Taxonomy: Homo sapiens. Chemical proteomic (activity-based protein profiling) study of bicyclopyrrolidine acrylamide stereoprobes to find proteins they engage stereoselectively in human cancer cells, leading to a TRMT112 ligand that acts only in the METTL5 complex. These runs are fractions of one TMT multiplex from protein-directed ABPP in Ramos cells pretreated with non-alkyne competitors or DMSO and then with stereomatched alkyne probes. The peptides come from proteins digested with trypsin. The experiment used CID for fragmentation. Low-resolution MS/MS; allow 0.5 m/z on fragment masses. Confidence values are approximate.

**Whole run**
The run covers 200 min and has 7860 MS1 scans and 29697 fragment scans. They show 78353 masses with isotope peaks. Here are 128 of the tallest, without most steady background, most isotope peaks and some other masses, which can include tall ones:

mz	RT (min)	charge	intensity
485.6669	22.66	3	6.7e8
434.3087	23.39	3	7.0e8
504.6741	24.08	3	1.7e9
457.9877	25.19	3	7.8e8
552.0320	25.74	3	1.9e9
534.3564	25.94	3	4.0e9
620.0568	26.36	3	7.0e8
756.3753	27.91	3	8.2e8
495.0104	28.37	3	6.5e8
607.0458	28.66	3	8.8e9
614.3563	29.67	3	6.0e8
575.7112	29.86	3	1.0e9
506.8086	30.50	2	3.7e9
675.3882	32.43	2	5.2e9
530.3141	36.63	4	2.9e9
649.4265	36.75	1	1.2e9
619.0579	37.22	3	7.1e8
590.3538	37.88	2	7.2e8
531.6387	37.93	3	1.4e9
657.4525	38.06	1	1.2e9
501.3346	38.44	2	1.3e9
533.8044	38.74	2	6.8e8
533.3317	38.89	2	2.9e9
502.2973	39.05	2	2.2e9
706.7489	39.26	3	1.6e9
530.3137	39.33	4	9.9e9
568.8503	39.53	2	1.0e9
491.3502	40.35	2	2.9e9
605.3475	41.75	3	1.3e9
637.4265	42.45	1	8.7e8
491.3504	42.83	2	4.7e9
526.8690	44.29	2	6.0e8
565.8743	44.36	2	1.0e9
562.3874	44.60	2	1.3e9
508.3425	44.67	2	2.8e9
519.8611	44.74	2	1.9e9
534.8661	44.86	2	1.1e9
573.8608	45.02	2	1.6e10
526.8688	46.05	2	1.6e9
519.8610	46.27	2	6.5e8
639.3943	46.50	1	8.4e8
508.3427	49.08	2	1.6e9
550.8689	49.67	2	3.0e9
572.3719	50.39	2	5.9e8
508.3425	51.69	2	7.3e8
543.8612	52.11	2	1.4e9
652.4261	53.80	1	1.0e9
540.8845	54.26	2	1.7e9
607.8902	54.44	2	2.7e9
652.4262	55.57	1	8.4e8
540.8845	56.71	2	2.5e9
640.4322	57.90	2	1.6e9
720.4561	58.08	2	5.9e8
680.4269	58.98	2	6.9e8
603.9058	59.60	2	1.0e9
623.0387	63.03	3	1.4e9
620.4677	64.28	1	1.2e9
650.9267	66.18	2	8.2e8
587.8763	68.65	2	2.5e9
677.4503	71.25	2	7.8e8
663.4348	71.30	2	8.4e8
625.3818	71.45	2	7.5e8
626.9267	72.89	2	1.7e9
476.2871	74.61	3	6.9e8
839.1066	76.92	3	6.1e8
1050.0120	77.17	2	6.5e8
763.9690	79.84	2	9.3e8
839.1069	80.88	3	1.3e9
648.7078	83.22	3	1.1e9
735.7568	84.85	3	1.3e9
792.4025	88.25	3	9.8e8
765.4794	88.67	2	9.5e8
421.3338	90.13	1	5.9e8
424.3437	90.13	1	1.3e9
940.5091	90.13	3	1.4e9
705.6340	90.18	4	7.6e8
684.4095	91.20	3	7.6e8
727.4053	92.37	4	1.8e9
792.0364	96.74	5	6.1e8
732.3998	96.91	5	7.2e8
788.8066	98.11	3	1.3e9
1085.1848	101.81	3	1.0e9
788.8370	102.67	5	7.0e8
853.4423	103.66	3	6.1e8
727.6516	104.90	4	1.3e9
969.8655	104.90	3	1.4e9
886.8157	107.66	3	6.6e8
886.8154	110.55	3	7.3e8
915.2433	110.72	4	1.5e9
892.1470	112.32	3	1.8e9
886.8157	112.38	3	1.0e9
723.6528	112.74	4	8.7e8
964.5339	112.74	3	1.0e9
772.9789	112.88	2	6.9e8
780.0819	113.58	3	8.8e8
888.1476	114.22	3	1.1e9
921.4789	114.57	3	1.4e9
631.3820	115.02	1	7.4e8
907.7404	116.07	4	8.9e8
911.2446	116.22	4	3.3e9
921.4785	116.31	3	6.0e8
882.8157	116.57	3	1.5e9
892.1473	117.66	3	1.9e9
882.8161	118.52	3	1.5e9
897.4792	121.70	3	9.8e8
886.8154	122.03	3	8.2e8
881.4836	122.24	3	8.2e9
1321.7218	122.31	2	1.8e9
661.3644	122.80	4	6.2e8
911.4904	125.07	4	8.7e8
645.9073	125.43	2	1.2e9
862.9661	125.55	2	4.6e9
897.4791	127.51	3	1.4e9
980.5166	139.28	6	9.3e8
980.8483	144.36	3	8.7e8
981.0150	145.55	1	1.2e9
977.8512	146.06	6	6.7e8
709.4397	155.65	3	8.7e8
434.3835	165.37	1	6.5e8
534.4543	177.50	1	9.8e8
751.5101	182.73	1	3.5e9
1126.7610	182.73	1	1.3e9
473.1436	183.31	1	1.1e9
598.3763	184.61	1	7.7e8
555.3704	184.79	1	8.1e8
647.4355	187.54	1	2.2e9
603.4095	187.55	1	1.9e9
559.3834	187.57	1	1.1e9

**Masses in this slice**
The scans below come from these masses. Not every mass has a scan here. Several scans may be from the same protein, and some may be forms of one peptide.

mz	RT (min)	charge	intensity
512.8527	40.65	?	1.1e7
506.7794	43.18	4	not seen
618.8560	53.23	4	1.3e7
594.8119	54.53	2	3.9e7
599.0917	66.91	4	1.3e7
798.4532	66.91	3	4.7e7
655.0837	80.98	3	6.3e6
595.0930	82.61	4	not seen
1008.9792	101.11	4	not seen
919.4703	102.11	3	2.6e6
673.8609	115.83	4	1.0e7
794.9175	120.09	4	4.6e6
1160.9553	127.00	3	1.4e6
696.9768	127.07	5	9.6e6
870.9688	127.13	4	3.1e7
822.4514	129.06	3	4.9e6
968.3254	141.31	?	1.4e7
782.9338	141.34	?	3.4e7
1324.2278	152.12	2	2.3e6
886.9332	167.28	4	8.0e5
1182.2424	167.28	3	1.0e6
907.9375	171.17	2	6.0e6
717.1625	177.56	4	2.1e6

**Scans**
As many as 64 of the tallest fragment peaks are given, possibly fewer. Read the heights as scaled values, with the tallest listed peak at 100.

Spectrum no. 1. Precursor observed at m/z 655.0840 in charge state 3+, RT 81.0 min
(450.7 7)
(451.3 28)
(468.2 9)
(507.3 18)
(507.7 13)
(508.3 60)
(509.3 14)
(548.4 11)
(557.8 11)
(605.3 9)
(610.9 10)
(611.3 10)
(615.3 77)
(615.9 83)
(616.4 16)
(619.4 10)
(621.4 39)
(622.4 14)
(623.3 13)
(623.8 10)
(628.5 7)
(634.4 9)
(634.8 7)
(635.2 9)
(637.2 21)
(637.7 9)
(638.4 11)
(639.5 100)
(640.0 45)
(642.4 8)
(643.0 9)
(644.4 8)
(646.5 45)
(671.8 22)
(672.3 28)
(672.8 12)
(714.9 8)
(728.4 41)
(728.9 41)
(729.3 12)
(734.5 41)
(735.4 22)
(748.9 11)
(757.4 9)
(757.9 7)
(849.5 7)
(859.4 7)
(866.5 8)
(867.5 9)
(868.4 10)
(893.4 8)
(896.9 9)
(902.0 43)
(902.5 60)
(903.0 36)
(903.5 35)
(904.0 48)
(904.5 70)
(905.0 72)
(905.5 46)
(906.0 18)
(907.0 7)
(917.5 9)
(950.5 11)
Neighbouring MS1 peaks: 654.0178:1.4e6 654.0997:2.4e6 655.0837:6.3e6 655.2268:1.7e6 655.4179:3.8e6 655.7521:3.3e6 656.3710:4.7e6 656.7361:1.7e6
Call: (tmtpro)-YK(tmtpro)ITDIIGK(tmtpro)
Match probability: 0.99
Alternatives: none
Protein: Acetyl-CoA carboxylase 1 (ACACA, Q13085)
Assignments:
(450.7 7) = n/a
(451.3 28) = y1
(468.2 9) = b1
(507.3 18) = n/a
(507.7 13) = n/a
(508.3 60) = y2
(509.3 14) = y2 isotope
(548.4 11) = n/a
(557.8 11) = b4 2+
(605.3 9) = n/a
(610.9 10) = n/a
(611.3 10) = n/a
(615.3 77) = b5 2+
(615.9 83) = n/a
(616.4 16) = n/a
(619.4 10) = n/a
(621.4 39) = y3
(622.4 14) = y3 isotope
(623.3 13) = n/a
(623.8 10) = n/a
(628.5 7) = n/a
(634.4 9) = n/a
(634.8 7) = n/a
(635.2 9) = n/a
(637.2 21) = n/a
(637.7 9) = n/a
(638.4 11) = n/a
(639.5 100) = n/a
(640.0 45) = n/a
(642.4 8) = n/a
(643.0 9) = n/a
(644.4 8) = n/a
(646.5 45) = n/a
(671.8 22) = b6 2+
(672.3 28) = n/a
(672.8 12) = n/a
(714.9 8) = n/a
(728.4 41) = b7 2+
(728.9 41) = n/a
(729.3 12) = n/a
(734.5 41) = y4
(735.4 22) = y4 isotope
(748.9 11) = n/a
(757.4 9) = n/a
(757.9 7) = n/a
(849.5 7) = y5
(859.4 7) = n/a
(866.5 8) = n/a
(867.5 9) = n/a
(868.4 10) = n/a
(893.4 8) = n/a
(896.9 9) = n/a
(902.0 43) = n/a
(902.5 60) = n/a
(903.0 36) = n/a
(903.5 35) = n/a
(904.0 48) = n/a
(904.5 70) = n/a
(905.0 72) = n/a
(905.5 46) = n/a
(906.0 18) = n/a
(907.0 7) = n/a
(917.5 9) = n/a
(950.5 11) = y6

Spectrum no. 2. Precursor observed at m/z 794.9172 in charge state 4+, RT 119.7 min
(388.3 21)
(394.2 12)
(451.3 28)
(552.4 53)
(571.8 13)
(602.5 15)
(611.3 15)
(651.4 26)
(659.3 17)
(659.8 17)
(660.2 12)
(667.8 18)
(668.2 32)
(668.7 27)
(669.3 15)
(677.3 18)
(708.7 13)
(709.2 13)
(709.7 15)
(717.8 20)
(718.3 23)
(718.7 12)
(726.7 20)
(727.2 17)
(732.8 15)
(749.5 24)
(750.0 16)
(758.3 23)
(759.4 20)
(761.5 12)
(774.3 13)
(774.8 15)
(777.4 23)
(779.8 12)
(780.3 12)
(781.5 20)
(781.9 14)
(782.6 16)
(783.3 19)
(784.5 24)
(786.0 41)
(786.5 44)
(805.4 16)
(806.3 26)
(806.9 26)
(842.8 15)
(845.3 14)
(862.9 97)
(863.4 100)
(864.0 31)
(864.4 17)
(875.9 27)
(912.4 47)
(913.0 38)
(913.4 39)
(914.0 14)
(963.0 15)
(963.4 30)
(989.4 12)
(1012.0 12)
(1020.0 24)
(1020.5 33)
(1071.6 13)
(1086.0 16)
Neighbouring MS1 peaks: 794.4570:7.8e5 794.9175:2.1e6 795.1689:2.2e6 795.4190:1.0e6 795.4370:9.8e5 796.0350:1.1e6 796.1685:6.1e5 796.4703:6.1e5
Call: EENK(tmtpro)SDMNTVLNYIFSHAQVTK(tmtpro)
Match probability: 0.99
Alternatives: none
Protein: Acetyl-CoA carboxylase 1 (ACACA, Q13085)
Assignments:
(388.3 21) = n/a
(394.2 12) = n/a
(451.3 28) = y1
(552.4 53) = y2
(571.8 13) = n/a
(602.5 15) = n/a
(611.3 15) = n/a
(651.4 26) = y3
(659.3 17) = n/a
(659.8 17) = n/a
(660.2 12) = n/a
(667.8 18) = n/a
(668.2 32) = n/a
(668.7 27) = n/a
(669.3 15) = n/a
(677.3 18) = b9 2+
(708.7 13) = n/a
(709.2 13) = n/a
(709.7 15) = n/a
(717.8 20) = n/a
(718.3 23) = n/a
(718.7 12) = n/a
(726.7 20) = n/a
(727.2 17) = n/a
(732.8 15) = n/a
(749.5 24) = n/a
(750.0 16) = n/a
(758.3 23) = n/a
(759.4 20) = n/a
(761.5 12) = y4-H2O
(774.3 13) = n/a
(774.8 15) = n/a
(777.4 23) = n/a
(779.8 12) = n/a
(780.3 12) = n/a
(781.5 20) = n/a
(781.9 14) = n/a
(782.6 16) = n/a
(783.3 19) = b11 2+
(784.5 24) = n/a
(786.0 41) = n/a
(786.5 44) = n/a
(805.4 16) = b4
(806.3 26) = y11 2+
(806.9 26) = n/a
(842.8 15) = n/a
(845.3 14) = n/a
(862.9 97) = n/a
(863.4 100) = y12 2+
(864.0 31) = n/a
(864.4 17) = n/a
(875.9 27) = n/a
(912.4 47) = y13 2+
(913.0 38) = n/a
(913.4 39) = n/a
(914.0 14) = n/a
(963.0 15) = n/a
(963.4 30) = y14 2+
(989.4 12) = b6-H2O
(1012.0 12) = n/a
(1020.0 24) = n/a
(1020.5 33) = y15 2+
(1071.6 13) = n/a
(1086.0 16) = n/a

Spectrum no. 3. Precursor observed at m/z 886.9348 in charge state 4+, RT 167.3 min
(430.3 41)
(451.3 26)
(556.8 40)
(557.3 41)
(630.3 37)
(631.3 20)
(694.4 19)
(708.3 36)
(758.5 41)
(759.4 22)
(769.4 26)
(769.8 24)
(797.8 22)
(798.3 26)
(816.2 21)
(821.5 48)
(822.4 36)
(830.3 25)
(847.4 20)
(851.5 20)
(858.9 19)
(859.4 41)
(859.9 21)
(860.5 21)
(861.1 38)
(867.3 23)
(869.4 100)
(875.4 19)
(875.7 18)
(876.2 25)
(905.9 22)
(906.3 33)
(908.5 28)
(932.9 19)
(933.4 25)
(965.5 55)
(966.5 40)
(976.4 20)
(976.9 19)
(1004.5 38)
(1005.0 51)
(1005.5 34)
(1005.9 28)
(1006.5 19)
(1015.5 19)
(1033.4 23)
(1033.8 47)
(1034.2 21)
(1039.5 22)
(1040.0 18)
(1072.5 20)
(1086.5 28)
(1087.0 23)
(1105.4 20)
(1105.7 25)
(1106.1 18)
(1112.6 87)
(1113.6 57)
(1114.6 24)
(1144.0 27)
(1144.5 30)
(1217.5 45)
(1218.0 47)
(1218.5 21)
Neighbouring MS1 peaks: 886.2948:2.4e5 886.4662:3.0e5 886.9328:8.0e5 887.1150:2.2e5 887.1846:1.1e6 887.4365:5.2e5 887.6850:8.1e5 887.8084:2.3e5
Call: (tmtpro)-GQW(diox)LSGFFDYGSFSEIM(ox)QPWAQTVVVGR
Match probability: 0.85
Alternatives: none
Protein: Acetyl-CoA carboxylase 1 (ACACA, Q13085)
Assignments:
(430.3 41) = y4
(451.3 26) = n/a
(556.8 40) = y10 2+ or b7 2+
(557.3 41) = n/a
(630.3 37) = y6
(631.3 20) = y6 isotope
(694.4 19) = y12 2+
(708.3 36) = b3
(758.5 41) = y7
(759.4 22) = y7 isotope
(769.4 26) = n/a
(769.8 24) = n/a
(797.8 22) = n/a
(798.3 26) = n/a
(816.2 21) = n/a
(821.5 48) = b4
(822.4 36) = n/a
(830.3 25) = n/a
(847.4 20) = n/a
(851.5 20) = n/a
(858.9 19) = n/a
(859.4 41) = y15 2+
(859.9 21) = n/a
(860.5 21) = n/a
(861.1 38) = n/a
(867.3 23) = n/a
(869.4 100) = n/a
(875.4 19) = n/a
(875.7 18) = n/a
(876.2 25) = n/a
(905.9 22) = n/a
(906.3 33) = n/a
(908.5 28) = b5
(932.9 19) = y16 2+
(933.4 25) = n/a
(965.5 55) = b6
(966.5 40) = b6 isotope
(976.4 20) = y17 2+
(976.9 19) = n/a
(1004.5 38) = n/a
(1005.0 51) = y18 2+
(1005.5 34) = n/a
(1005.9 28) = n/a
(1006.5 19) = n/a
(1015.5 19) = y9
(1033.4 23) = n/a
(1033.8 47) = n/a
(1034.2 21) = n/a
(1039.5 22) = n/a
(1040.0 18) = n/a
(1072.5 20) = n/a
(1086.5 28) = y19 2+
(1087.0 23) = n/a
(1105.4 20) = n/a
(1105.7 25) = n/a
(1106.1 18) = n/a
(1112.6 87) = y10 or b7
(1113.6 57) = n/a
(1114.6 24) = n/a
(1144.0 27) = y20 2+ or b17-H2O 2+
(1144.5 30) = n/a
(1217.5 45) = b18 2+ or y21 2+
(1218.0 47) = n/a
(1218.5 21) = n/a

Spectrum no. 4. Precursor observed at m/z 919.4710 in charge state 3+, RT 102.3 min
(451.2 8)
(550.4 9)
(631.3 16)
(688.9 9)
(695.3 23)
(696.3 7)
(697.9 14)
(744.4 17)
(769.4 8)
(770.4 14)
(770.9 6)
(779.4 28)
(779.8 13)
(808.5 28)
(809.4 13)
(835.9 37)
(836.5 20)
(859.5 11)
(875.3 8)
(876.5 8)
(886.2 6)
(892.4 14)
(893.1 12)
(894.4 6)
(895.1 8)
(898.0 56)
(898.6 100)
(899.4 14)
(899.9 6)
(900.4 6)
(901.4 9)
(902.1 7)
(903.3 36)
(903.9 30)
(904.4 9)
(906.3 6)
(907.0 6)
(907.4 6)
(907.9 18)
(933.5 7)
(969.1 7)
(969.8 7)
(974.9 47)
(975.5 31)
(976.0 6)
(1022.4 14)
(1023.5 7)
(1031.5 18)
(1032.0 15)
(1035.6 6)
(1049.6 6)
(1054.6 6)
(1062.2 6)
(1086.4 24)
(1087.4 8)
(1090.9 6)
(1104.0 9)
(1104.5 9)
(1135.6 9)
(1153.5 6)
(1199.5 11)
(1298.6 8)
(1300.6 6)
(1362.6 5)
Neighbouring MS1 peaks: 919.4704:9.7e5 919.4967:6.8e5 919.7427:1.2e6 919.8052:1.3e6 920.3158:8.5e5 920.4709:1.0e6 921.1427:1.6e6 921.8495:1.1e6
Call: (tmtpro)-RFQAQSLGTTYIYDIPEM(ox)FR
Match probability: 0.90
Alternatives: none
Protein: Acetyl-CoA carboxylase 1 (ACACA, Q13085)
Assignments:
(451.2 8) = y3-H2O
(550.4 9) = n/a
(631.3 16) = n/a
(688.9 9) = b10-H2O 2+
(695.3 23) = y5
(696.3 7) = y5 isotope
(697.9 14) = b10 2+
(744.4 17) = n/a
(769.4 8) = n/a
(770.4 14) = b11-H2O 2+
(770.9 6) = n/a
(779.4 28) = n/a
(779.8 13) = b11 2+
(808.5 28) = y6
(809.4 13) = y6 isotope
(835.9 37) = b12 2+
(836.5 20) = n/a
(859.5 11) = n/a
(875.3 8) = n/a
(876.5 8) = n/a
(886.2 6) = n/a
(892.4 14) = n/a
(893.1 12) = n/a
(894.4 6) = n/a
(895.1 8) = n/a
(898.0 56) = n/a
(898.6 100) = n/a
(899.4 14) = n/a
(899.9 6) = n/a
(900.4 6) = n/a
(901.4 9) = n/a
(902.1 7) = n/a
(903.3 36) = n/a
(903.9 30) = n/a
(904.4 9) = n/a
(906.3 6) = y7-NH3
(907.0 6) = n/a
(907.4 6) = n/a
(907.9 18) = n/a
(933.5 7) = n/a
(969.1 7) = n/a
(969.8 7) = n/a
(974.9 47) = b14 2+
(975.5 31) = n/a
(976.0 6) = n/a
(1022.4 14) = b6 or b15-H2O 2+
(1023.5 7) = n/a
(1031.5 18) = b15 2+
(1032.0 15) = n/a
(1035.6 6) = n/a
(1049.6 6) = n/a
(1054.6 6) = n/a
(1062.2 6) = n/a
(1086.4 24) = y8
(1087.4 8) = y8 isotope
(1090.9 6) = n/a
(1104.0 9) = n/a
(1104.5 9) = n/a
(1135.6 9) = b7
(1153.5 6) = n/a
(1199.5 11) = y9
(1298.6 8) = n/a
(1300.6 6) = n/a
(1362.6 5) = y10

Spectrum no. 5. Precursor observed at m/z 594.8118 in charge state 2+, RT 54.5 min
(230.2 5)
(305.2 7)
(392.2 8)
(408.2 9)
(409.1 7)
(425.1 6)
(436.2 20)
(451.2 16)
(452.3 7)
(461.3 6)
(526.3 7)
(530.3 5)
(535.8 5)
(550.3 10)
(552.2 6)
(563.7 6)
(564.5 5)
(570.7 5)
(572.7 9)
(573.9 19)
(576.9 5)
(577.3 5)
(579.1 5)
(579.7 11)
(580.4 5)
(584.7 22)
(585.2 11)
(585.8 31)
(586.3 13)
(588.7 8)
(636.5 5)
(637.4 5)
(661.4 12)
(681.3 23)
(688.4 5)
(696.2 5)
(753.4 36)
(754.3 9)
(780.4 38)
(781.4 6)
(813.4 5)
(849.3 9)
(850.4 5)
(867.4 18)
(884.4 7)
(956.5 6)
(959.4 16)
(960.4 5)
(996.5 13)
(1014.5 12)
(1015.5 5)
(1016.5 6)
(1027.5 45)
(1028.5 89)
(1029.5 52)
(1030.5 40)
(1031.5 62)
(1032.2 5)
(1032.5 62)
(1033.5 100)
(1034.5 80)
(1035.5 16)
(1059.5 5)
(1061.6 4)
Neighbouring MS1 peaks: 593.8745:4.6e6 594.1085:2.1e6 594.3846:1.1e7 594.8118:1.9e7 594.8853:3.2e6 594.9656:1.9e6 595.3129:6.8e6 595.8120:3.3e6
Call: (tmtpro)-MGGMVSFR
Match probability: 0.99
Alternatives: none
Protein: Acetyl-CoA carboxylase 1 (ACACA, Q13085)
Assignments:
(230.2 5) = n/a
(305.2 7) = y2-NH3
(392.2 8) = y3-NH3
(408.2 9) = a1
(409.1 7) = n/a
(425.1 6) = n/a
(436.2 20) = b1
(451.2 16) = n/a
(452.3 7) = n/a
(461.3 6) = n/a
(526.3 7) = n/a
(530.3 5) = n/a
(535.8 5) = n/a
(550.3 10) = b3
(552.2 6) = n/a
(563.7 6) = n/a
(564.5 5) = n/a
(570.7 5) = n/a
(572.7 9) = n/a
(573.9 19) = n/a
(576.9 5) = n/a
(577.3 5) = n/a
(579.1 5) = n/a
(579.7 11) = n/a
(580.4 5) = n/a
(584.7 22) = n/a
(585.2 11) = n/a
(585.8 31) = precursor-H2O 2+
(586.3 13) = n/a
(588.7 8) = n/a
(636.5 5) = n/a
(637.4 5) = n/a
(661.4 12) = n/a
(681.3 23) = b4
(688.4 5) = n/a
(696.2 5) = y6
(753.4 36) = y7
(754.3 9) = y7 isotope
(780.4 38) = b5
(781.4 6) = b5 isotope
(813.4 5) = n/a
(849.3 9) = b6-H2O
(850.4 5) = b6-H2O isotope
(867.4 18) = b6
(884.4 7) = n/a
(956.5 6) = n/a
(959.4 16) = n/a
(960.4 5) = n/a
(996.5 13) = b7-H2O
(1014.5 12) = b7
(1015.5 5) = b7 isotope
(1016.5 6) = n/a
(1027.5 45) = n/a
(1028.5 89) = n/a
(1029.5 52) = n/a
(1030.5 40) = n/a
(1031.5 62) = n/a
(1032.2 5) = n/a
(1032.5 62) = n/a
(1033.5 100) = n/a
(1034.5 80) = n/a
(1035.5 16) = n/a
(1059.5 5) = n/a
(1061.6 4) = n/a

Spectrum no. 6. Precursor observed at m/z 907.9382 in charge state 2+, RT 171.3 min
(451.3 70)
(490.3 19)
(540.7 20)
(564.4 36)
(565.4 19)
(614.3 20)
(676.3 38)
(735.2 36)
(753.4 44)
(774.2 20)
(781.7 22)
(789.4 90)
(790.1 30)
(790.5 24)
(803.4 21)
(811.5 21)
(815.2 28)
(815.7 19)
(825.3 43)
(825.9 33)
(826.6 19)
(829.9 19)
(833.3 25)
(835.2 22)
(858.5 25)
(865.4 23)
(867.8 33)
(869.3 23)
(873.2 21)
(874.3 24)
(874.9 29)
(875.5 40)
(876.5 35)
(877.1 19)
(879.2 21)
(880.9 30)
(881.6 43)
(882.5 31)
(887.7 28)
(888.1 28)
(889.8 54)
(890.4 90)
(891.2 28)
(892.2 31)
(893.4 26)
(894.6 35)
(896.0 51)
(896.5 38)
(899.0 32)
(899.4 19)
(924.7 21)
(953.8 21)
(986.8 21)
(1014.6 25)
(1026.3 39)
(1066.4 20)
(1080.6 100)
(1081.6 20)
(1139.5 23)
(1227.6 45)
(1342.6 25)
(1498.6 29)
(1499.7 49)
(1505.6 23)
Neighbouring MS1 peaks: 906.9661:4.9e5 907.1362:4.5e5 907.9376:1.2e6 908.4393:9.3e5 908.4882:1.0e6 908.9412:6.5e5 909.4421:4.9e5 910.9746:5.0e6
Call: (tmtpro)-GQWLSGFFDYGSF
Match probability: 0.99
Alternatives: none
Protein: Acetyl-CoA carboxylase 1 (ACACA, Q13085)
Assignments:
(451.3 70) = n/a
(490.3 19) = b2
(540.7 20) = n/a
(564.4 36) = n/a
(565.4 19) = n/a
(614.3 20) = n/a
(676.3 38) = b3
(735.2 36) = y6
(753.4 44) = n/a
(774.2 20) = n/a
(781.7 22) = n/a
(789.4 90) = b4
(790.1 30) = n/a
(790.5 24) = n/a
(803.4 21) = n/a
(811.5 21) = n/a
(815.2 28) = n/a
(815.7 19) = n/a
(825.3 43) = n/a
(825.9 33) = n/a
(826.6 19) = n/a
(829.9 19) = n/a
(833.3 25) = n/a
(835.2 22) = n/a
(858.5 25) = b5-H2O
(865.4 23) = n/a
(867.8 33) = n/a
(869.3 23) = n/a
(873.2 21) = n/a
(874.3 24) = n/a
(874.9 29) = n/a
(875.5 40) = n/a
(876.5 35) = n/a
(877.1 19) = n/a
(879.2 21) = n/a
(880.9 30) = n/a
(881.6 43) = n/a
(882.5 31) = n/a
(887.7 28) = n/a
(888.1 28) = n/a
(889.8 54) = n/a
(890.4 90) = n/a
(891.2 28) = n/a
(892.2 31) = n/a
(893.4 26) = n/a
(894.6 35) = n/a
(896.0 51) = n/a
(896.5 38) = n/a
(899.0 32) = precursor-H2O 2+
(899.4 19) = n/a
(924.7 21) = n/a
(953.8 21) = n/a
(986.8 21) = n/a
(1014.6 25) = n/a
(1026.3 39) = y9
(1066.4 20) = n/a
(1080.6 100) = b7
(1081.6 20) = b7 isotope
(1139.5 23) = y10
(1227.6 45) = b8
(1342.6 25) = b9
(1498.6 29) = n/a
(1499.7 49) = n/a
(1505.6 23) = b10

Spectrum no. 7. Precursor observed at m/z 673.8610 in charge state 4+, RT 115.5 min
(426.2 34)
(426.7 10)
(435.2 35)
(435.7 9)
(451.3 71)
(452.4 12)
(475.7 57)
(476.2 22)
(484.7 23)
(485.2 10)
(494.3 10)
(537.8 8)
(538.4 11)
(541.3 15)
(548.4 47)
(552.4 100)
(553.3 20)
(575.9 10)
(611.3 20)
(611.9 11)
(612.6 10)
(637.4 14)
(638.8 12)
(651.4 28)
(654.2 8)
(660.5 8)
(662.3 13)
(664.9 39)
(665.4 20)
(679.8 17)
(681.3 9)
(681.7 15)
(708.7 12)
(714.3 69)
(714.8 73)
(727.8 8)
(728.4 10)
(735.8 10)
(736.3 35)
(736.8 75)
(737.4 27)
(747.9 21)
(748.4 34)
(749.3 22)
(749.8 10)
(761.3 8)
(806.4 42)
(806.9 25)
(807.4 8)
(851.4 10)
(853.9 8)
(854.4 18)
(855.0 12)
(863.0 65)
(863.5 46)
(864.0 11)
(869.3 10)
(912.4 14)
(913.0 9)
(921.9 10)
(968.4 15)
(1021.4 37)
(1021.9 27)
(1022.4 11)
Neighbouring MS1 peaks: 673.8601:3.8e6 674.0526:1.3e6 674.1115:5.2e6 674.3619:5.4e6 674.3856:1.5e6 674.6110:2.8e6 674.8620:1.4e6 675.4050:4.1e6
Compared with scan 2, the neutral mass is about 484.22 Da lighter. Shared peaks include that scan's y1, y2, y3, y11 2+, y12 2+ and y13 2+.
Call: (tmtpro)-SDM(ox)NTVLNYIFSHAQVTK(tmtpro)
Match probability: 0.99
Alternatives: none
Protein: Acetyl-CoA carboxylase 1 (ACACA, Q13085)
Assignments:
(426.2 34) = n/a
(426.7 10) = n/a
(435.2 35) = n/a
(435.7 9) = n/a
(451.3 71) = y1
(452.4 12) = y1 isotope
(475.7 57) = n/a
(476.2 22) = n/a
(484.7 23) = n/a
(485.2 10) = n/a
(494.3 10) = n/a
(537.8 8) = n/a
(538.4 11) = n/a
(541.3 15) = n/a
(548.4 47) = n/a
(552.4 100) = y2
(553.3 20) = y2 isotope
(575.9 10) = n/a
(611.3 20) = n/a
(611.9 11) = n/a
(612.6 10) = n/a
(637.4 14) = n/a
(638.8 12) = n/a
(651.4 28) = y3
(654.2 8) = b3
(660.5 8) = n/a
(662.3 13) = n/a
(664.9 39) = n/a
(665.4 20) = n/a
(679.8 17) = b9 2+
(681.3 9) = n/a
(681.7 15) = n/a
(708.7 12) = n/a
(714.3 69) = n/a
(714.8 73) = n/a
(727.8 8) = n/a
(728.4 10) = n/a
(735.8 10) = n/a
(736.3 35) = n/a
(736.8 75) = b10 2+
(737.4 27) = n/a
(747.9 21) = n/a
(748.4 34) = n/a
(749.3 22) = n/a
(749.8 10) = n/a
(761.3 8) = n/a
(806.4 42) = y11 2+
(806.9 25) = n/a
(807.4 8) = n/a
(851.4 10) = b5-H2O
(853.9 8) = n/a
(854.4 18) = n/a
(855.0 12) = n/a
(863.0 65) = y12 2+
(863.5 46) = n/a
(864.0 11) = n/a
(869.3 10) = b5
(912.4 14) = y13 2+
(913.0 9) = n/a
(921.9 10) = b13 2+
(968.4 15) = b6
(1021.4 37) = b15 2+
(1021.9 27) = n/a
(1022.4 11) = n/a

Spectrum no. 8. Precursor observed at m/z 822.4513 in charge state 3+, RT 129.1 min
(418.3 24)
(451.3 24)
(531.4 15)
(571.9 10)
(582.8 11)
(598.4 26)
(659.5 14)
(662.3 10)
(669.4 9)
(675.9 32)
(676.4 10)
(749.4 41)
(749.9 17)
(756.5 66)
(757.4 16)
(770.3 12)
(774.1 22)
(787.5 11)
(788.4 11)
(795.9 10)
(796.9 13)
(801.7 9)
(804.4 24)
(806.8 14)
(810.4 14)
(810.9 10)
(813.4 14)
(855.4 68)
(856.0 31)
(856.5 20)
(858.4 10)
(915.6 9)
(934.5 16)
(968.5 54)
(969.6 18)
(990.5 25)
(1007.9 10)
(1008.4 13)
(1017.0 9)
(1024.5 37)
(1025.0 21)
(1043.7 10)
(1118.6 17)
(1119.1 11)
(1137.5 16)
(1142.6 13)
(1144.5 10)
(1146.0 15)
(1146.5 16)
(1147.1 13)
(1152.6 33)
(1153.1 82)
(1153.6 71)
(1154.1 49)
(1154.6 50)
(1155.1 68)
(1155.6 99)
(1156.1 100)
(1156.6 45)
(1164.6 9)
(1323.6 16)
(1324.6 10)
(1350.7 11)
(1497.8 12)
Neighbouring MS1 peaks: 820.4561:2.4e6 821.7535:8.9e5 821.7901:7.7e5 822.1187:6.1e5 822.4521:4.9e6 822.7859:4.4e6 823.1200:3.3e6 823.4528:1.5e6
Call: (tmtpro)-IIQQAGQVWFPDSAFK(tmtpro) and a sodium ion in place of a proton (+21.982 Da), position not fixed by the fragments
Match probability: 0.90
Alternatives: none
Protein: Acetyl-CoA carboxylase 1 (ACACA, Q13085)
Assignments:
(418.3 24) = b1
(451.3 24) = y1
(531.4 15) = b2
(571.9 10) = b8 2+
(582.8 11) = n/a
(598.4 26) = y2
(659.5 14) = b3
(662.3 10) = y8 2+
(669.4 9) = y3
(675.9 32) = n/a
(676.4 10) = n/a
(749.4 41) = n/a
(749.9 17) = n/a
(756.5 66) = y4
(757.4 16) = y4 isotope
(770.3 12) = n/a
(774.1 22) = n/a
(787.5 11) = b4
(788.4 11) = n/a
(795.9 10) = n/a
(796.9 13) = n/a
(801.7 9) = n/a
(804.4 24) = y11 2+
(806.8 14) = n/a
(810.4 14) = n/a
(810.9 10) = n/a
(813.4 14) = n/a
(855.4 68) = b12 2+
(856.0 31) = n/a
(856.5 20) = n/a
(858.4 10) = b5
(915.6 9) = b6
(934.5 16) = b14 2+
(968.5 54) = y14 2+
(969.6 18) = n/a
(990.5 25) = y6
(1007.9 10) = b15 2+
(1008.4 13) = n/a
(1017.0 9) = n/a
(1024.5 37) = y15 2+
(1025.0 21) = n/a
(1043.7 10) = b7
(1118.6 17) = n/a
(1119.1 11) = n/a
(1137.5 16) = y7
(1142.6 13) = b8
(1144.5 10) = n/a
(1146.0 15) = n/a
(1146.5 16) = n/a
(1147.1 13) = n/a
(1152.6 33) = n/a
(1153.1 82) = n/a
(1153.6 71) = n/a
(1154.1 49) = n/a
(1154.6 50) = n/a
(1155.1 68) = n/a
(1155.6 99) = n/a
(1156.1 100) = n/a
(1156.6 45) = n/a
(1164.6 9) = n/a
(1323.6 16) = y8
(1324.6 10) = y8 isotope
(1350.7 11) = n/a
(1497.8 12) = n/a

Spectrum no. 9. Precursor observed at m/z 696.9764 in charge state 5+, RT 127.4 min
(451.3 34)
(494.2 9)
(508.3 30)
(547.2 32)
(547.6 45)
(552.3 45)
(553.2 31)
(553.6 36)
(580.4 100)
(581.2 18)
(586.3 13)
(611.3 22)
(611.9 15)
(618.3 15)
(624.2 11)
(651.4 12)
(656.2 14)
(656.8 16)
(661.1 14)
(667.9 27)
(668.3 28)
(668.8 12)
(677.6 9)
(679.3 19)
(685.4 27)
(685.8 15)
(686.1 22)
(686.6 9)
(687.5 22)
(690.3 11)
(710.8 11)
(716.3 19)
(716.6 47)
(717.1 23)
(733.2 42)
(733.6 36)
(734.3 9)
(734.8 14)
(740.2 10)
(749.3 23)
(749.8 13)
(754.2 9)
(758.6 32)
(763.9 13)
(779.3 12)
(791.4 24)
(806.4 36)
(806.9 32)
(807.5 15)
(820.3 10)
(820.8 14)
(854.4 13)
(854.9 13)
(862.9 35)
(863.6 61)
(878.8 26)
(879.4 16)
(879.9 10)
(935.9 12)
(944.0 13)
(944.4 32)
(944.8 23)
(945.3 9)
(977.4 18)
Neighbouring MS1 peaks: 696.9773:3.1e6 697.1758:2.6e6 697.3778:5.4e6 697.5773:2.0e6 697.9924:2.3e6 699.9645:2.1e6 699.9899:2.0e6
Compared with scan 2, the neutral mass is about 304.21 Da heavier. Shared peaks include scan 2's y1, y2, y3 and y11 2+.
Call: (tmtpro)-EENK(tmtpro)SDMNTVLNYIFSHAQVTK(tmtpro)
Match probability: 0.99
Alternatives: none
Protein: Acetyl-CoA carboxylase 1 (ACACA, Q13085)
Assignments:
(451.3 34) = y1
(494.2 9) = n/a
(508.3 30) = n/a
(547.2 32) = n/a
(547.6 45) = n/a
(552.3 45) = y2
(553.2 31) = n/a
(553.6 36) = n/a
(580.4 100) = n/a
(581.2 18) = n/a
(586.3 13) = n/a
(611.3 22) = n/a
(611.9 15) = n/a
(618.3 15) = n/a
(624.2 11) = n/a
(651.4 12) = y3
(656.2 14) = n/a
(656.8 16) = n/a
(661.1 14) = n/a
(667.9 27) = n/a
(668.3 28) = n/a
(668.8 12) = n/a
(677.6 9) = n/a
(679.3 19) = n/a
(685.4 27) = n/a
(685.8 15) = n/a
(686.1 22) = n/a
(686.6 9) = n/a
(687.5 22) = n/a
(690.3 11) = n/a
(710.8 11) = n/a
(716.3 19) = n/a
(716.6 47) = n/a
(717.1 23) = n/a
(733.2 42) = n/a
(733.6 36) = n/a
(734.3 9) = n/a
(734.8 14) = n/a
(740.2 10) = n/a
(749.3 23) = n/a
(749.8 13) = n/a
(754.2 9) = n/a
(758.6 32) = n/a
(763.9 13) = n/a
(779.3 12) = y4 or b8 2+
(791.4 24) = n/a
(806.4 36) = y11 2+
(806.9 32) = n/a
(807.5 15) = n/a
(820.3 10) = n/a
(820.8 14) = n/a
(854.4 13) = n/a
(854.9 13) = n/a
(862.9 35) = y12 2+
(863.6 61) = n/a
(878.8 26) = n/a
(879.4 16) = n/a
(879.9 10) = n/a
(935.9 12) = n/a
(944.0 13) = n/a
(944.4 32) = b19 3+
(944.8 23) = n/a
(945.3 9) = n/a
(977.4 18) = n/a

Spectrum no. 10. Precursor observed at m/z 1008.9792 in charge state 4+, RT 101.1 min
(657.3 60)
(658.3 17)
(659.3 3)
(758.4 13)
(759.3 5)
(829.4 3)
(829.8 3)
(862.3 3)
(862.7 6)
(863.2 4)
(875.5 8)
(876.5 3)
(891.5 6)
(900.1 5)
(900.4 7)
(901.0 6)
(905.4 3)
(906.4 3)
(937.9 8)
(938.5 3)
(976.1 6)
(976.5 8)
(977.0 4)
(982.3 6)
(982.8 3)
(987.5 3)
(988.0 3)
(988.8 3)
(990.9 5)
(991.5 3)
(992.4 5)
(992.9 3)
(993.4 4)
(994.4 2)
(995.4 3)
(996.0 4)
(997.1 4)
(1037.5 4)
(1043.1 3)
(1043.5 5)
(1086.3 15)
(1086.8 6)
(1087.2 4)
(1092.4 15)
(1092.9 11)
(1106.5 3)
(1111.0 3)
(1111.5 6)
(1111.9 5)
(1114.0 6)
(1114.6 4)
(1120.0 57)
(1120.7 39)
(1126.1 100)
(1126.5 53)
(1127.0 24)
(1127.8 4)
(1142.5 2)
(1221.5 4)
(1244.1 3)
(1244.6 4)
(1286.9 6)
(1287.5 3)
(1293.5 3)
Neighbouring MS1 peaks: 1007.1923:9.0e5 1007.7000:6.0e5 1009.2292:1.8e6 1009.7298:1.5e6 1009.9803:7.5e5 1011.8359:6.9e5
Call: (tmtpro)-M(ox)SFSSNLNHYGMTHVASVSDVLLDNSFTPPC(cam)QR as its M+1 isotope
Match probability: 0.60
Alternatives: (tmtpro)-MSFSSNLNHYGM(ox)THVASVSDVLLDNSFTPPC(cam)QR as its M+1 isotope, probability 0.25
Protein: Acetyl-CoA carboxylase 1 (ACACA, Q13085)
Assignments under the best match:
(657.3 60) = y5
(658.3 17) = n/a
(659.3 3) = n/a
(758.4 13) = y6
(759.3 5) = y6 isotope
(829.4 3) = n/a
(829.8 3) = n/a
(862.3 3) = n/a
(862.7 6) = n/a
(863.2 4) = n/a
(875.5 8) = n/a
(876.5 3) = n/a
(891.5 6) = n/a
(900.1 5) = n/a
(900.4 7) = n/a
(901.0 6) = n/a
(905.4 3) = y7
(906.4 3) = n/a
(937.9 8) = n/a
(938.5 3) = n/a
(976.1 6) = n/a
(976.5 8) = n/a
(977.0 4) = n/a
(982.3 6) = n/a
(982.8 3) = n/a
(987.5 3) = n/a
(988.0 3) = n/a
(988.8 3) = n/a
(990.9 5) = n/a
(991.5 3) = n/a
(992.4 5) = y8
(992.9 3) = n/a
(993.4 4) = n/a
(994.4 2) = n/a
(995.4 3) = n/a
(996.0 4) = n/a
(997.1 4) = n/a
(1037.5 4) = n/a
(1043.1 3) = n/a
(1043.5 5) = n/a
(1086.3 15) = b27-H2O 3+
(1086.8 6) = n/a
(1087.2 4) = n/a
(1092.4 15) = b27 3+
(1092.9 11) = b17 2+
(1106.5 3) = y9
(1111.0 3) = n/a
(1111.5 6) = n/a
(1111.9 5) = n/a
(1114.0 6) = n/a
(1114.6 4) = n/a
(1120.0 57) = n/a
(1120.7 39) = n/a
(1126.1 100) = b28 3+
(1126.5 53) = n/a
(1127.0 24) = n/a
(1127.8 4) = n/a
(1142.5 2) = n/a
(1221.5 4) = y10
(1244.1 3) = n/a
(1244.6 4) = n/a
(1286.9 6) = n/a
(1287.5 3) = n/a
(1293.5 3) = n/a

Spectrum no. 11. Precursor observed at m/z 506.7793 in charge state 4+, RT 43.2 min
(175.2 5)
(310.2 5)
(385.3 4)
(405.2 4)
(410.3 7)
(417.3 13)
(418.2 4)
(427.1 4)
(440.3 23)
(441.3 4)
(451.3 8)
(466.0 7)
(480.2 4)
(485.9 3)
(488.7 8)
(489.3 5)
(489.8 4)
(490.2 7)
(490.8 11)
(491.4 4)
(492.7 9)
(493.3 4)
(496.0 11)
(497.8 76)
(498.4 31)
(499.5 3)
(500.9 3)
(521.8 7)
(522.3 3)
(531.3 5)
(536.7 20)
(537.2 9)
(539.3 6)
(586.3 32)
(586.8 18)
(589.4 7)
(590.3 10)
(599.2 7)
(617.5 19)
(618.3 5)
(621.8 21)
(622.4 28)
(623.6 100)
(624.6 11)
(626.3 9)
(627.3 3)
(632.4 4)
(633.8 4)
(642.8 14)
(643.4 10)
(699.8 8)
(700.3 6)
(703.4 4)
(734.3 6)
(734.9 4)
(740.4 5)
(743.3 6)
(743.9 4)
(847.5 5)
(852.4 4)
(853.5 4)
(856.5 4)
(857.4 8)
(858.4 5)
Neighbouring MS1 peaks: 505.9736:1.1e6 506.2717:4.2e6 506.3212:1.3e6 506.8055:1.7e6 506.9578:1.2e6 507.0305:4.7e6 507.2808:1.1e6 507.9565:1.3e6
Call: (tmtpro)-RAYIAYELNSVQHR
Match probability: 0.99
Alternatives: none
Protein: Acetyl-CoA carboxylase 1 (ACACA, Q13085)
Assignments:
(175.2 5) = y1
(310.2 5) = n/a
(385.3 4) = n/a
(405.2 4) = n/a
(410.3 7) = n/a
(417.3 13) = n/a
(418.2 4) = n/a
(427.1 4) = n/a
(440.3 23) = y3
(441.3 4) = y3 isotope
(451.3 8) = n/a
(466.0 7) = n/a
(480.2 4) = n/a
(485.9 3) = n/a
(488.7 8) = n/a
(489.3 5) = n/a
(489.8 4) = n/a
(490.2 7) = n/a
(490.8 11) = n/a
(491.4 4) = n/a
(492.7 9) = n/a
(493.3 4) = n/a
(496.0 11) = n/a
(497.8 76) = n/a
(498.4 31) = y12 3+
(499.5 3) = n/a
(500.9 3) = n/a
(521.8 7) = n/a
(522.3 3) = n/a
(531.3 5) = n/a
(536.7 20) = n/a
(537.2 9) = n/a
(539.3 6) = y4
(586.3 32) = b7 2+
(586.8 18) = n/a
(589.4 7) = n/a
(590.3 10) = n/a
(599.2 7) = n/a
(617.5 19) = b13 3+
(618.3 5) = n/a
(621.8 21) = n/a
(622.4 28) = n/a
(623.6 100) = n/a
(624.6 11) = n/a
(626.3 9) = y5
(627.3 3) = y5 isotope
(632.4 4) = n/a
(633.8 4) = n/a
(642.8 14) = b8 2+
(643.4 10) = n/a
(699.8 8) = b9 2+
(700.3 6) = n/a
(703.4 4) = n/a
(734.3 6) = n/a
(734.9 4) = n/a
(740.4 5) = y6
(743.3 6) = n/a
(743.9 4) = n/a
(847.5 5) = n/a
(852.4 4) = n/a
(853.5 4) = n/a
(856.5 4) = n/a
(857.4 8) = n/a
(858.4 5) = n/a

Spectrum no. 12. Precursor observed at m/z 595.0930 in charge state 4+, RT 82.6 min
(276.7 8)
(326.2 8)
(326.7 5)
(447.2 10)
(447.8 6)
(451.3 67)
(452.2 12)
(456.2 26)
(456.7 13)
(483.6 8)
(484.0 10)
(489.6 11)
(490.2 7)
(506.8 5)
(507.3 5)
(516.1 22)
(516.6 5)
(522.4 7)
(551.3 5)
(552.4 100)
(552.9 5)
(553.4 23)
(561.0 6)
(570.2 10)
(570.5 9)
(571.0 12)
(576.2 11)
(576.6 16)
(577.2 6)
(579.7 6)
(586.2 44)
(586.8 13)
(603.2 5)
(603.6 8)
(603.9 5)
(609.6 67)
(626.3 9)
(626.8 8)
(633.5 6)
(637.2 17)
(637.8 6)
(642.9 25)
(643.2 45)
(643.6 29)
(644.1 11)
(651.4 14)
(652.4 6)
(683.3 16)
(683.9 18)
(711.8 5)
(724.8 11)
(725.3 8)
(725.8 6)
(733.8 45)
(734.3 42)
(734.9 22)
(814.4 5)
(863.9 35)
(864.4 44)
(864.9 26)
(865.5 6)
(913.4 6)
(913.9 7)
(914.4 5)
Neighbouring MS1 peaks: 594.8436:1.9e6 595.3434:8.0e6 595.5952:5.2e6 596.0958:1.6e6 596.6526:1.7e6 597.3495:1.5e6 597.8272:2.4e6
Call: (tmtpro)-QGPLHGMLINTPYVTK(tmtpro)
Match probability: 0.99
Alternatives: none
Protein: Acetyl-CoA carboxylase 1 (ACACA, Q13085)
Assignments:
(276.7 8) = y2 2+
(326.2 8) = y3 2+
(326.7 5) = n/a
(447.2 10) = n/a
(447.8 6) = n/a
(451.3 67) = y1
(452.2 12) = y1 isotope
(456.2 26) = n/a
(456.7 13) = n/a
(483.6 8) = n/a
(484.0 10) = n/a
(489.6 11) = n/a
(490.2 7) = b2
(506.8 5) = y6 2+
(507.3 5) = n/a
(516.1 22) = n/a
(516.6 5) = n/a
(522.4 7) = n/a
(551.3 5) = n/a
(552.4 100) = y2
(552.9 5) = n/a
(553.4 23) = n/a
(561.0 6) = n/a
(570.2 10) = b8 2+ or b3-NH3
(570.5 9) = n/a
(571.0 12) = n/a
(576.2 11) = n/a
(576.6 16) = n/a
(577.2 6) = n/a
(579.7 6) = n/a
(586.2 44) = n/a
(586.8 13) = n/a
(603.2 5) = n/a
(603.6 8) = n/a
(603.9 5) = n/a
(609.6 67) = n/a
(626.3 9) = b9 2+
(626.8 8) = n/a
(633.5 6) = y3-H2O
(637.2 17) = n/a
(637.8 6) = n/a
(642.9 25) = n/a
(643.2 45) = n/a
(643.6 29) = n/a
(644.1 11) = n/a
(651.4 14) = y3
(652.4 6) = y3 isotope
(683.3 16) = n/a
(683.9 18) = b10 2+
(711.8 5) = n/a
(724.8 11) = n/a
(725.3 8) = n/a
(725.8 6) = n/a
(733.8 45) = b11 2+
(734.3 42) = n/a
(734.9 22) = n/a
(814.4 5) = y4
(863.9 35) = n/a
(864.4 44) = b13 2+
(864.9 26) = n/a
(865.5 6) = n/a
(913.4 6) = b14 2+
(913.9 7) = n/a
(914.4 5) = n/a

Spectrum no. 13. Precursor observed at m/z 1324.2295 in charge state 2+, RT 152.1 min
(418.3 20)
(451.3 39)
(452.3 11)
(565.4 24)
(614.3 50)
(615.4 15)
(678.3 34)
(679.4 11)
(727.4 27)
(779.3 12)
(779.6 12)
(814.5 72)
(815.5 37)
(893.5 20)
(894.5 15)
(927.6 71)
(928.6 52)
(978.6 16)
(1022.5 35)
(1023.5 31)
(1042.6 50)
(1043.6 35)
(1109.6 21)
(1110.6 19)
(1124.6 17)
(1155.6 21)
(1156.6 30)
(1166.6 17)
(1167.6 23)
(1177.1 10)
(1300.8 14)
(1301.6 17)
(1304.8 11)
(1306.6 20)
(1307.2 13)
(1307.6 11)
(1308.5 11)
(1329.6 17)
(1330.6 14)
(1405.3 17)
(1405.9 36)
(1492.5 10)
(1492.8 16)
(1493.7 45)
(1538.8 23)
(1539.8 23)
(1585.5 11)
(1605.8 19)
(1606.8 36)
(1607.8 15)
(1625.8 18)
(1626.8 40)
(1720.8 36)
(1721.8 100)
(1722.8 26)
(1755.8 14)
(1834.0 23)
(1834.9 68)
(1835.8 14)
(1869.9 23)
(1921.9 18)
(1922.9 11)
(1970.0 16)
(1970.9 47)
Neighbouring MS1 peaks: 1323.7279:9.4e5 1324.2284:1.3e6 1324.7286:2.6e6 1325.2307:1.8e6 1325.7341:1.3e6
Call: (tmtpro)-LFLTNESGYYLDISLYK(tmtpro)
Match probability: 0.50
Alternatives: (tmtpro)-LFITNESGYYLDISLYK(tmtpro), probability 0.50
Protein: Acetyl-CoA carboxylase 1 (ACACA, Q13085) (or a close relative)
Assignments under the best match:
(418.3 20) = b1
(451.3 39) = y1
(452.3 11) = y1 isotope
(565.4 24) = b2
(614.3 50) = y2
(615.4 15) = y2 isotope
(678.3 34) = b3
(679.4 11) = b3 isotope
(727.4 27) = y3
(779.3 12) = n/a
(779.6 12) = b4
(814.5 72) = y4
(815.5 37) = y4 isotope
(893.5 20) = b5
(894.5 15) = b5 isotope
(927.6 71) = y5
(928.6 52) = y5 isotope
(978.6 16) = n/a
(1022.5 35) = b6
(1023.5 31) = n/a
(1042.6 50) = y6
(1043.6 35) = y6 isotope
(1109.6 21) = b7
(1110.6 19) = n/a
(1124.6 17) = n/a
(1155.6 21) = y7
(1156.6 30) = n/a
(1166.6 17) = b8
(1167.6 23) = n/a
(1177.1 10) = n/a
(1300.8 14) = y8-H2O
(1301.6 17) = a9 or y8-NH3
(1304.8 11) = n/a
(1306.6 20) = n/a
(1307.2 13) = n/a
(1307.6 11) = n/a
(1308.5 11) = n/a
(1329.6 17) = b9
(1330.6 14) = b9 isotope
(1405.3 17) = n/a
(1405.9 36) = n/a
(1492.5 10) = n/a
(1492.8 16) = b10
(1493.7 45) = n/a
(1538.8 23) = y10
(1539.8 23) = y10 isotope
(1585.5 11) = n/a
(1605.8 19) = b11
(1606.8 36) = n/a
(1607.8 15) = n/a
(1625.8 18) = y11
(1626.8 40) = n/a
(1720.8 36) = b12
(1721.8 100) = n/a
(1722.8 26) = n/a
(1755.8 14) = n/a
(1834.0 23) = b13
(1834.9 68) = n/a
(1835.8 14) = n/a
(1869.9 23) = n/a
(1921.9 18) = n/a
(1922.9 11) = n/a
(1970.0 16) = y14
(1970.9 47) = n/a

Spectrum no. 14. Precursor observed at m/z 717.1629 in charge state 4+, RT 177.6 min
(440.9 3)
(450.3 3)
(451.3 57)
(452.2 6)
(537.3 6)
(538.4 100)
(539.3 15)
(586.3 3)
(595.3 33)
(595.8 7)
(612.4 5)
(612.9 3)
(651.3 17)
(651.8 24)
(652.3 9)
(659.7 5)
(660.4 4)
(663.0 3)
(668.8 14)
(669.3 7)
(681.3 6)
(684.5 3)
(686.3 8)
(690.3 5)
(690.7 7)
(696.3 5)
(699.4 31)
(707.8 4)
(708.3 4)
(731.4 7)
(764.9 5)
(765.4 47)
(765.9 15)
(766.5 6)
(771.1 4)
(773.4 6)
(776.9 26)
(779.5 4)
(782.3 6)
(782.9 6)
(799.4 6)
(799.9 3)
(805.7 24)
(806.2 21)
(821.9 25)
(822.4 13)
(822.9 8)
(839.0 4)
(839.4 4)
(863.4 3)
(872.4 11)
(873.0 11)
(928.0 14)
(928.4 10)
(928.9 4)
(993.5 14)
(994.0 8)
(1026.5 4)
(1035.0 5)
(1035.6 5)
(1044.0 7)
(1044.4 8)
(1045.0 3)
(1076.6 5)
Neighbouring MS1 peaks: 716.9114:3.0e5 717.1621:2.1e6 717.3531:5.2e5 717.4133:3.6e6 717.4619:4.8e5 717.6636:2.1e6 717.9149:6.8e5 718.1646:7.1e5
Call: (tmtpro)-DPTLTDELLNILTELTQLSK(tmtpro)
Match probability: 0.99
Alternatives: none
Protein: Acetyl-CoA carboxylase 1 (ACACA, Q13085)
Assignments:
(440.9 3) = n/a
(450.3 3) = n/a
(451.3 57) = y1
(452.2 6) = y1 isotope
(537.3 6) = n/a
(538.4 100) = y2
(539.3 15) = y2 isotope
(586.3 3) = n/a
(595.3 33) = b8 2+
(595.8 7) = n/a
(612.4 5) = n/a
(612.9 3) = n/a
(651.3 17) = y3
(651.8 24) = n/a
(652.3 9) = n/a
(659.7 5) = n/a
(660.4 4) = n/a
(663.0 3) = n/a
(668.8 14) = n/a
(669.3 7) = n/a
(681.3 6) = n/a
(684.5 3) = n/a
(686.3 8) = n/a
(690.3 5) = n/a
(690.7 7) = n/a
(696.3 5) = n/a
(699.4 31) = n/a
(707.8 4) = n/a
(708.3 4) = n/a
(731.4 7) = b4
(764.9 5) = n/a
(765.4 47) = b11 2+
(765.9 15) = n/a
(766.5 6) = n/a
(771.1 4) = n/a
(773.4 6) = n/a
(776.9 26) = n/a
(779.5 4) = y4
(782.3 6) = n/a
(782.9 6) = n/a
(799.4 6) = n/a
(799.9 3) = n/a
(805.7 24) = n/a
(806.2 21) = n/a
(821.9 25) = b12 2+
(822.4 13) = n/a
(822.9 8) = n/a
(839.0 4) = n/a
(839.4 4) = n/a
(863.4 3) = n/a
(872.4 11) = b13 2+
(873.0 11) = n/a
(928.0 14) = b14-H2O 2+
(928.4 10) = n/a
(928.9 4) = n/a
(993.5 14) = n/a
(994.0 8) = b15 2+
(1026.5 4) = n/a
(1035.0 5) = n/a
(1035.6 5) = n/a
(1044.0 7) = n/a
(1044.4 8) = n/a
(1045.0 3) = n/a
(1076.6 5) = b7

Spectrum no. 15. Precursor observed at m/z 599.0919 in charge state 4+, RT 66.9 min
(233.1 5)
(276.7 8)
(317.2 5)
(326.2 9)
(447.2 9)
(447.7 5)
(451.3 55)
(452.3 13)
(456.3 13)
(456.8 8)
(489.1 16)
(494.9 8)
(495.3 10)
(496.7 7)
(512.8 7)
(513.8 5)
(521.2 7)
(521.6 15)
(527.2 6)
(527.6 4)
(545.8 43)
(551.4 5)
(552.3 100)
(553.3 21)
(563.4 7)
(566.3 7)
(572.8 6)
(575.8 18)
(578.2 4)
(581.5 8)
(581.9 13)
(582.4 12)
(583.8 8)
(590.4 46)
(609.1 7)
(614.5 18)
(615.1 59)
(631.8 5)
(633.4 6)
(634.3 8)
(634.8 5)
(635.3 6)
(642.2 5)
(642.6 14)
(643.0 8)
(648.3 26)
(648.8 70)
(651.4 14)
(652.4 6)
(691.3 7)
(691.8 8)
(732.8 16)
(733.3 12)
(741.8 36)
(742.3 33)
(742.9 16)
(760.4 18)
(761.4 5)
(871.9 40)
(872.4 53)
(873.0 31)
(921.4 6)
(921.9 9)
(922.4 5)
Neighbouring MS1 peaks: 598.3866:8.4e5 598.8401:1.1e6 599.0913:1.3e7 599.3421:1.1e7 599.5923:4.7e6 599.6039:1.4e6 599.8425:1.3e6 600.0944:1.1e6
Compared with scan 12, the neutral mass is about 16.00 Da heavier. Shared peaks include that scan's y1, y2, y2 2+, y3 and y3 2+. Moved by the same mass, divided by the ion's charge: that scan's b11 2+ to 741.8, b13 2+ to 872.4, b14 2+ to 921.9.
Call: (tmtpro)-QGPLHGM(ox)LINTPYVTK(tmtpro)
Match probability: 0.99
Alternatives: none
Protein: Acetyl-CoA carboxylase 1 (ACACA, Q13085)
Assignments:
(233.1 5) = n/a
(276.7 8) = y2 2+
(317.2 5) = n/a
(326.2 9) = y3 2+
(447.2 9) = n/a
(447.7 5) = n/a
(451.3 55) = y1
(452.3 13) = y1 isotope
(456.3 13) = y5 2+
(456.8 8) = n/a
(489.1 16) = n/a
(494.9 8) = n/a
(495.3 10) = n/a
(496.7 7) = n/a
(512.8 7) = n/a
(513.8 5) = n/a
(521.2 7) = n/a
(521.6 15) = b7 2+
(527.2 6) = n/a
(527.6 4) = n/a
(545.8 43) = n/a
(551.4 5) = n/a
(552.3 100) = y2
(553.3 21) = y2 isotope
(563.4 7) = n/a
(566.3 7) = n/a
(572.8 6) = n/a
(575.8 18) = n/a
(578.2 4) = n/a
(581.5 8) = n/a
(581.9 13) = n/a
(582.4 12) = n/a
(583.8 8) = n/a
(590.4 46) = n/a
(609.1 7) = n/a
(614.5 18) = n/a
(615.1 59) = n/a
(631.8 5) = n/a
(633.4 6) = y3-H2O
(634.3 8) = b9 2+ or y3-NH3
(634.8 5) = n/a
(635.3 6) = n/a
(642.2 5) = n/a
(642.6 14) = n/a
(643.0 8) = n/a
(648.3 26) = n/a
(648.8 70) = n/a
(651.4 14) = y3
(652.4 6) = y3 isotope
(691.3 7) = b10 2+
(691.8 8) = n/a
(732.8 16) = n/a
(733.3 12) = n/a
(741.8 36) = b11 2+
(742.3 33) = n/a
(742.9 16) = n/a
(760.4 18) = n/a
(761.4 5) = n/a
(871.9 40) = n/a
(872.4 53) = b13 2+
(873.0 31) = n/a
(921.4 6) = n/a
(921.9 9) = b14 2+
(922.4 5) = n/a

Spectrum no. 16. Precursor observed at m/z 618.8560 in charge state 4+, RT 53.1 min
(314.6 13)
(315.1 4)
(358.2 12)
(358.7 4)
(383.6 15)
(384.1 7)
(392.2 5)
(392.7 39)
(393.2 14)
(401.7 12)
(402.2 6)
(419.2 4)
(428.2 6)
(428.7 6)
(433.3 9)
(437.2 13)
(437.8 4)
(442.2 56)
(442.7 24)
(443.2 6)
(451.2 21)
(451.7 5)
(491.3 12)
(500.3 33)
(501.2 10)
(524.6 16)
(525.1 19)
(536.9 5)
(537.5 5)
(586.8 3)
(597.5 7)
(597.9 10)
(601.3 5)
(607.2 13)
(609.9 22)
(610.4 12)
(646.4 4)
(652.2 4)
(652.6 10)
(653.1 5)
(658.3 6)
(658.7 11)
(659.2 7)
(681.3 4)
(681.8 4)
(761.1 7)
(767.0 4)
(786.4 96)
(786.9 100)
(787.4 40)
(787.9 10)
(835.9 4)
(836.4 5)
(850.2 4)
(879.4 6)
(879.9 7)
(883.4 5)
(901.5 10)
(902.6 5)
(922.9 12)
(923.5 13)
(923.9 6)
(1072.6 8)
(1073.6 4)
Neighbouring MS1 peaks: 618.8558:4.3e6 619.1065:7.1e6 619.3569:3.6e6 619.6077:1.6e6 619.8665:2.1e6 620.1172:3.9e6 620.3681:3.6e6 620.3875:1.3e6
Call: (tmtpro)-SVHSSVPLLNSK(tmtpro)DPIDR
Match probability: 0.99
Alternatives: none
Protein: Acetyl-CoA carboxylase 1 (ACACA, Q13085)
Assignments:
(314.6 13) = b3 2+
(315.1 4) = n/a
(358.2 12) = b4 2+
(358.7 4) = n/a
(383.6 15) = n/a
(384.1 7) = n/a
(392.2 5) = b1
(392.7 39) = n/a
(393.2 14) = n/a
(401.7 12) = b5 2+
(402.2 6) = n/a
(419.2 4) = n/a
(428.2 6) = n/a
(428.7 6) = n/a
(433.3 9) = n/a
(437.2 13) = n/a
(437.8 4) = n/a
(442.2 56) = n/a
(442.7 24) = n/a
(443.2 6) = n/a
(451.2 21) = b6 2+
(451.7 5) = n/a
(491.3 12) = b2
(500.3 33) = y4
(501.2 10) = y4 isotope
(524.6 16) = n/a
(525.1 19) = n/a
(536.9 5) = n/a
(537.5 5) = n/a
(586.8 3) = n/a
(597.5 7) = n/a
(597.9 10) = n/a
(601.3 5) = n/a
(607.2 13) = n/a
(609.9 22) = n/a
(610.4 12) = b3-H2O
(646.4 4) = n/a
(652.2 4) = n/a
(652.6 10) = n/a
(653.1 5) = n/a
(658.3 6) = n/a
(658.7 11) = b13 3+
(659.2 7) = n/a
(681.3 4) = y9 2+
(681.8 4) = n/a
(761.1 7) = n/a
(767.0 4) = n/a
(786.4 96) = n/a
(786.9 100) = y11 2+
(787.4 40) = n/a
(787.9 10) = n/a
(835.9 4) = y12 2+
(836.4 5) = n/a
(850.2 4) = n/a
(879.4 6) = y13 2+
(879.9 7) = n/a
(883.4 5) = b6-H2O
(901.5 10) = b6
(902.6 5) = b6 isotope
(922.9 12) = n/a
(923.5 13) = y14 2+
(923.9 6) = n/a
(1072.6 8) = n/a
(1073.6 4) = n/a

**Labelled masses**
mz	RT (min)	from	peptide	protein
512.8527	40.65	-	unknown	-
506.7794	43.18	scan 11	(tmtpro)-RAYIAYELNSVQHR	ACACA
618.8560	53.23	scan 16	(tmtpro)-SVHSSVPLLNSK(tmtpro)DPIDR	ACACA
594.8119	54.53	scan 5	(tmtpro)-MGGMVSFR	ACACA
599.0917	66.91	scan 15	(tmtpro)-QGPLHGM(ox)LINTPYVTK(tmtpro)	ACACA
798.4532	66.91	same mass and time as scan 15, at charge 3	(tmtpro)-QGPLHGM(ox)LINTPYVTK(tmtpro)	ACACA
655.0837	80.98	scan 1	(tmtpro)-YK(tmtpro)ITDIIGK(tmtpro)	ACACA
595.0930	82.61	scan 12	(tmtpro)-QGPLHGMLINTPYVTK(tmtpro)	ACACA
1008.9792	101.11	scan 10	(tmtpro)-M(ox)SFSSNLNHYGMTHVASVSDVLLDNSFTPPC(cam)QR as its M+1 isotope (site uncertain)	ACACA
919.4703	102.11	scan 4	(tmtpro)-RFQAQSLGTTYIYDIPEM(ox)FR	ACACA
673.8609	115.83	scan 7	(tmtpro)-SDM(ox)NTVLNYIFSHAQVTK(tmtpro)	ACACA
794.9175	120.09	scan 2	EENK(tmtpro)SDMNTVLNYIFSHAQVTK(tmtpro)	ACACA
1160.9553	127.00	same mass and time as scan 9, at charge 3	(tmtpro)-EENK(tmtpro)SDMNTVLNYIFSHAQVTK(tmtpro)	ACACA
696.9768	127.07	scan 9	(tmtpro)-EENK(tmtpro)SDMNTVLNYIFSHAQVTK(tmtpro)	ACACA
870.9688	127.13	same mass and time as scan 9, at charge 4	(tmtpro)-EENK(tmtpro)SDMNTVLNYIFSHAQVTK(tmtpro)	ACACA
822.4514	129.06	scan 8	(tmtpro)-IIQQAGQVWFPDSAFK(tmtpro) with a sodium ion in place of a proton (+21.982 Da); the site is not settled	ACACA
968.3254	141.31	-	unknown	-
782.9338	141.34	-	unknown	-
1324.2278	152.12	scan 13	(tmtpro)-LFLTNESGYYLDISLYK(tmtpro) (I or L uncertain)	ACACA (or a close relative)
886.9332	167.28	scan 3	(tmtpro)-GQW(diox)LSGFFDYGSFSEIM(ox)QPWAQTVVVGR	ACACA
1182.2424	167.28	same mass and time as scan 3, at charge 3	(tmtpro)-GQW(diox)LSGFFDYGSFSEIM(ox)QPWAQTVVVGR	ACACA
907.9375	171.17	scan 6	(tmtpro)-GQWLSGFFDYGSF	ACACA
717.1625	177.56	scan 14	(tmtpro)-DPTLTDELLNILTELTQLSK(tmtpro)	ACACA

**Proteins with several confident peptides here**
- Scans 1, 2, 3, 4, 5, 6, 7, 8, 9, 10, 11, 12, 13, 14, 15 and 16: 14 peptides of Acetyl-CoA carboxylase 1 (ACACA, Q13085). These scans cover residues 1015-1036, 1052-1071, 1156-1169, 1200-1240, 1530-1546, 1565-1580, 1587-1606, 1780-1788, 1905-1921, 1948-1975 and 2010-2025 of its 2346 residues. 1 of the peptides could also come from a close relative.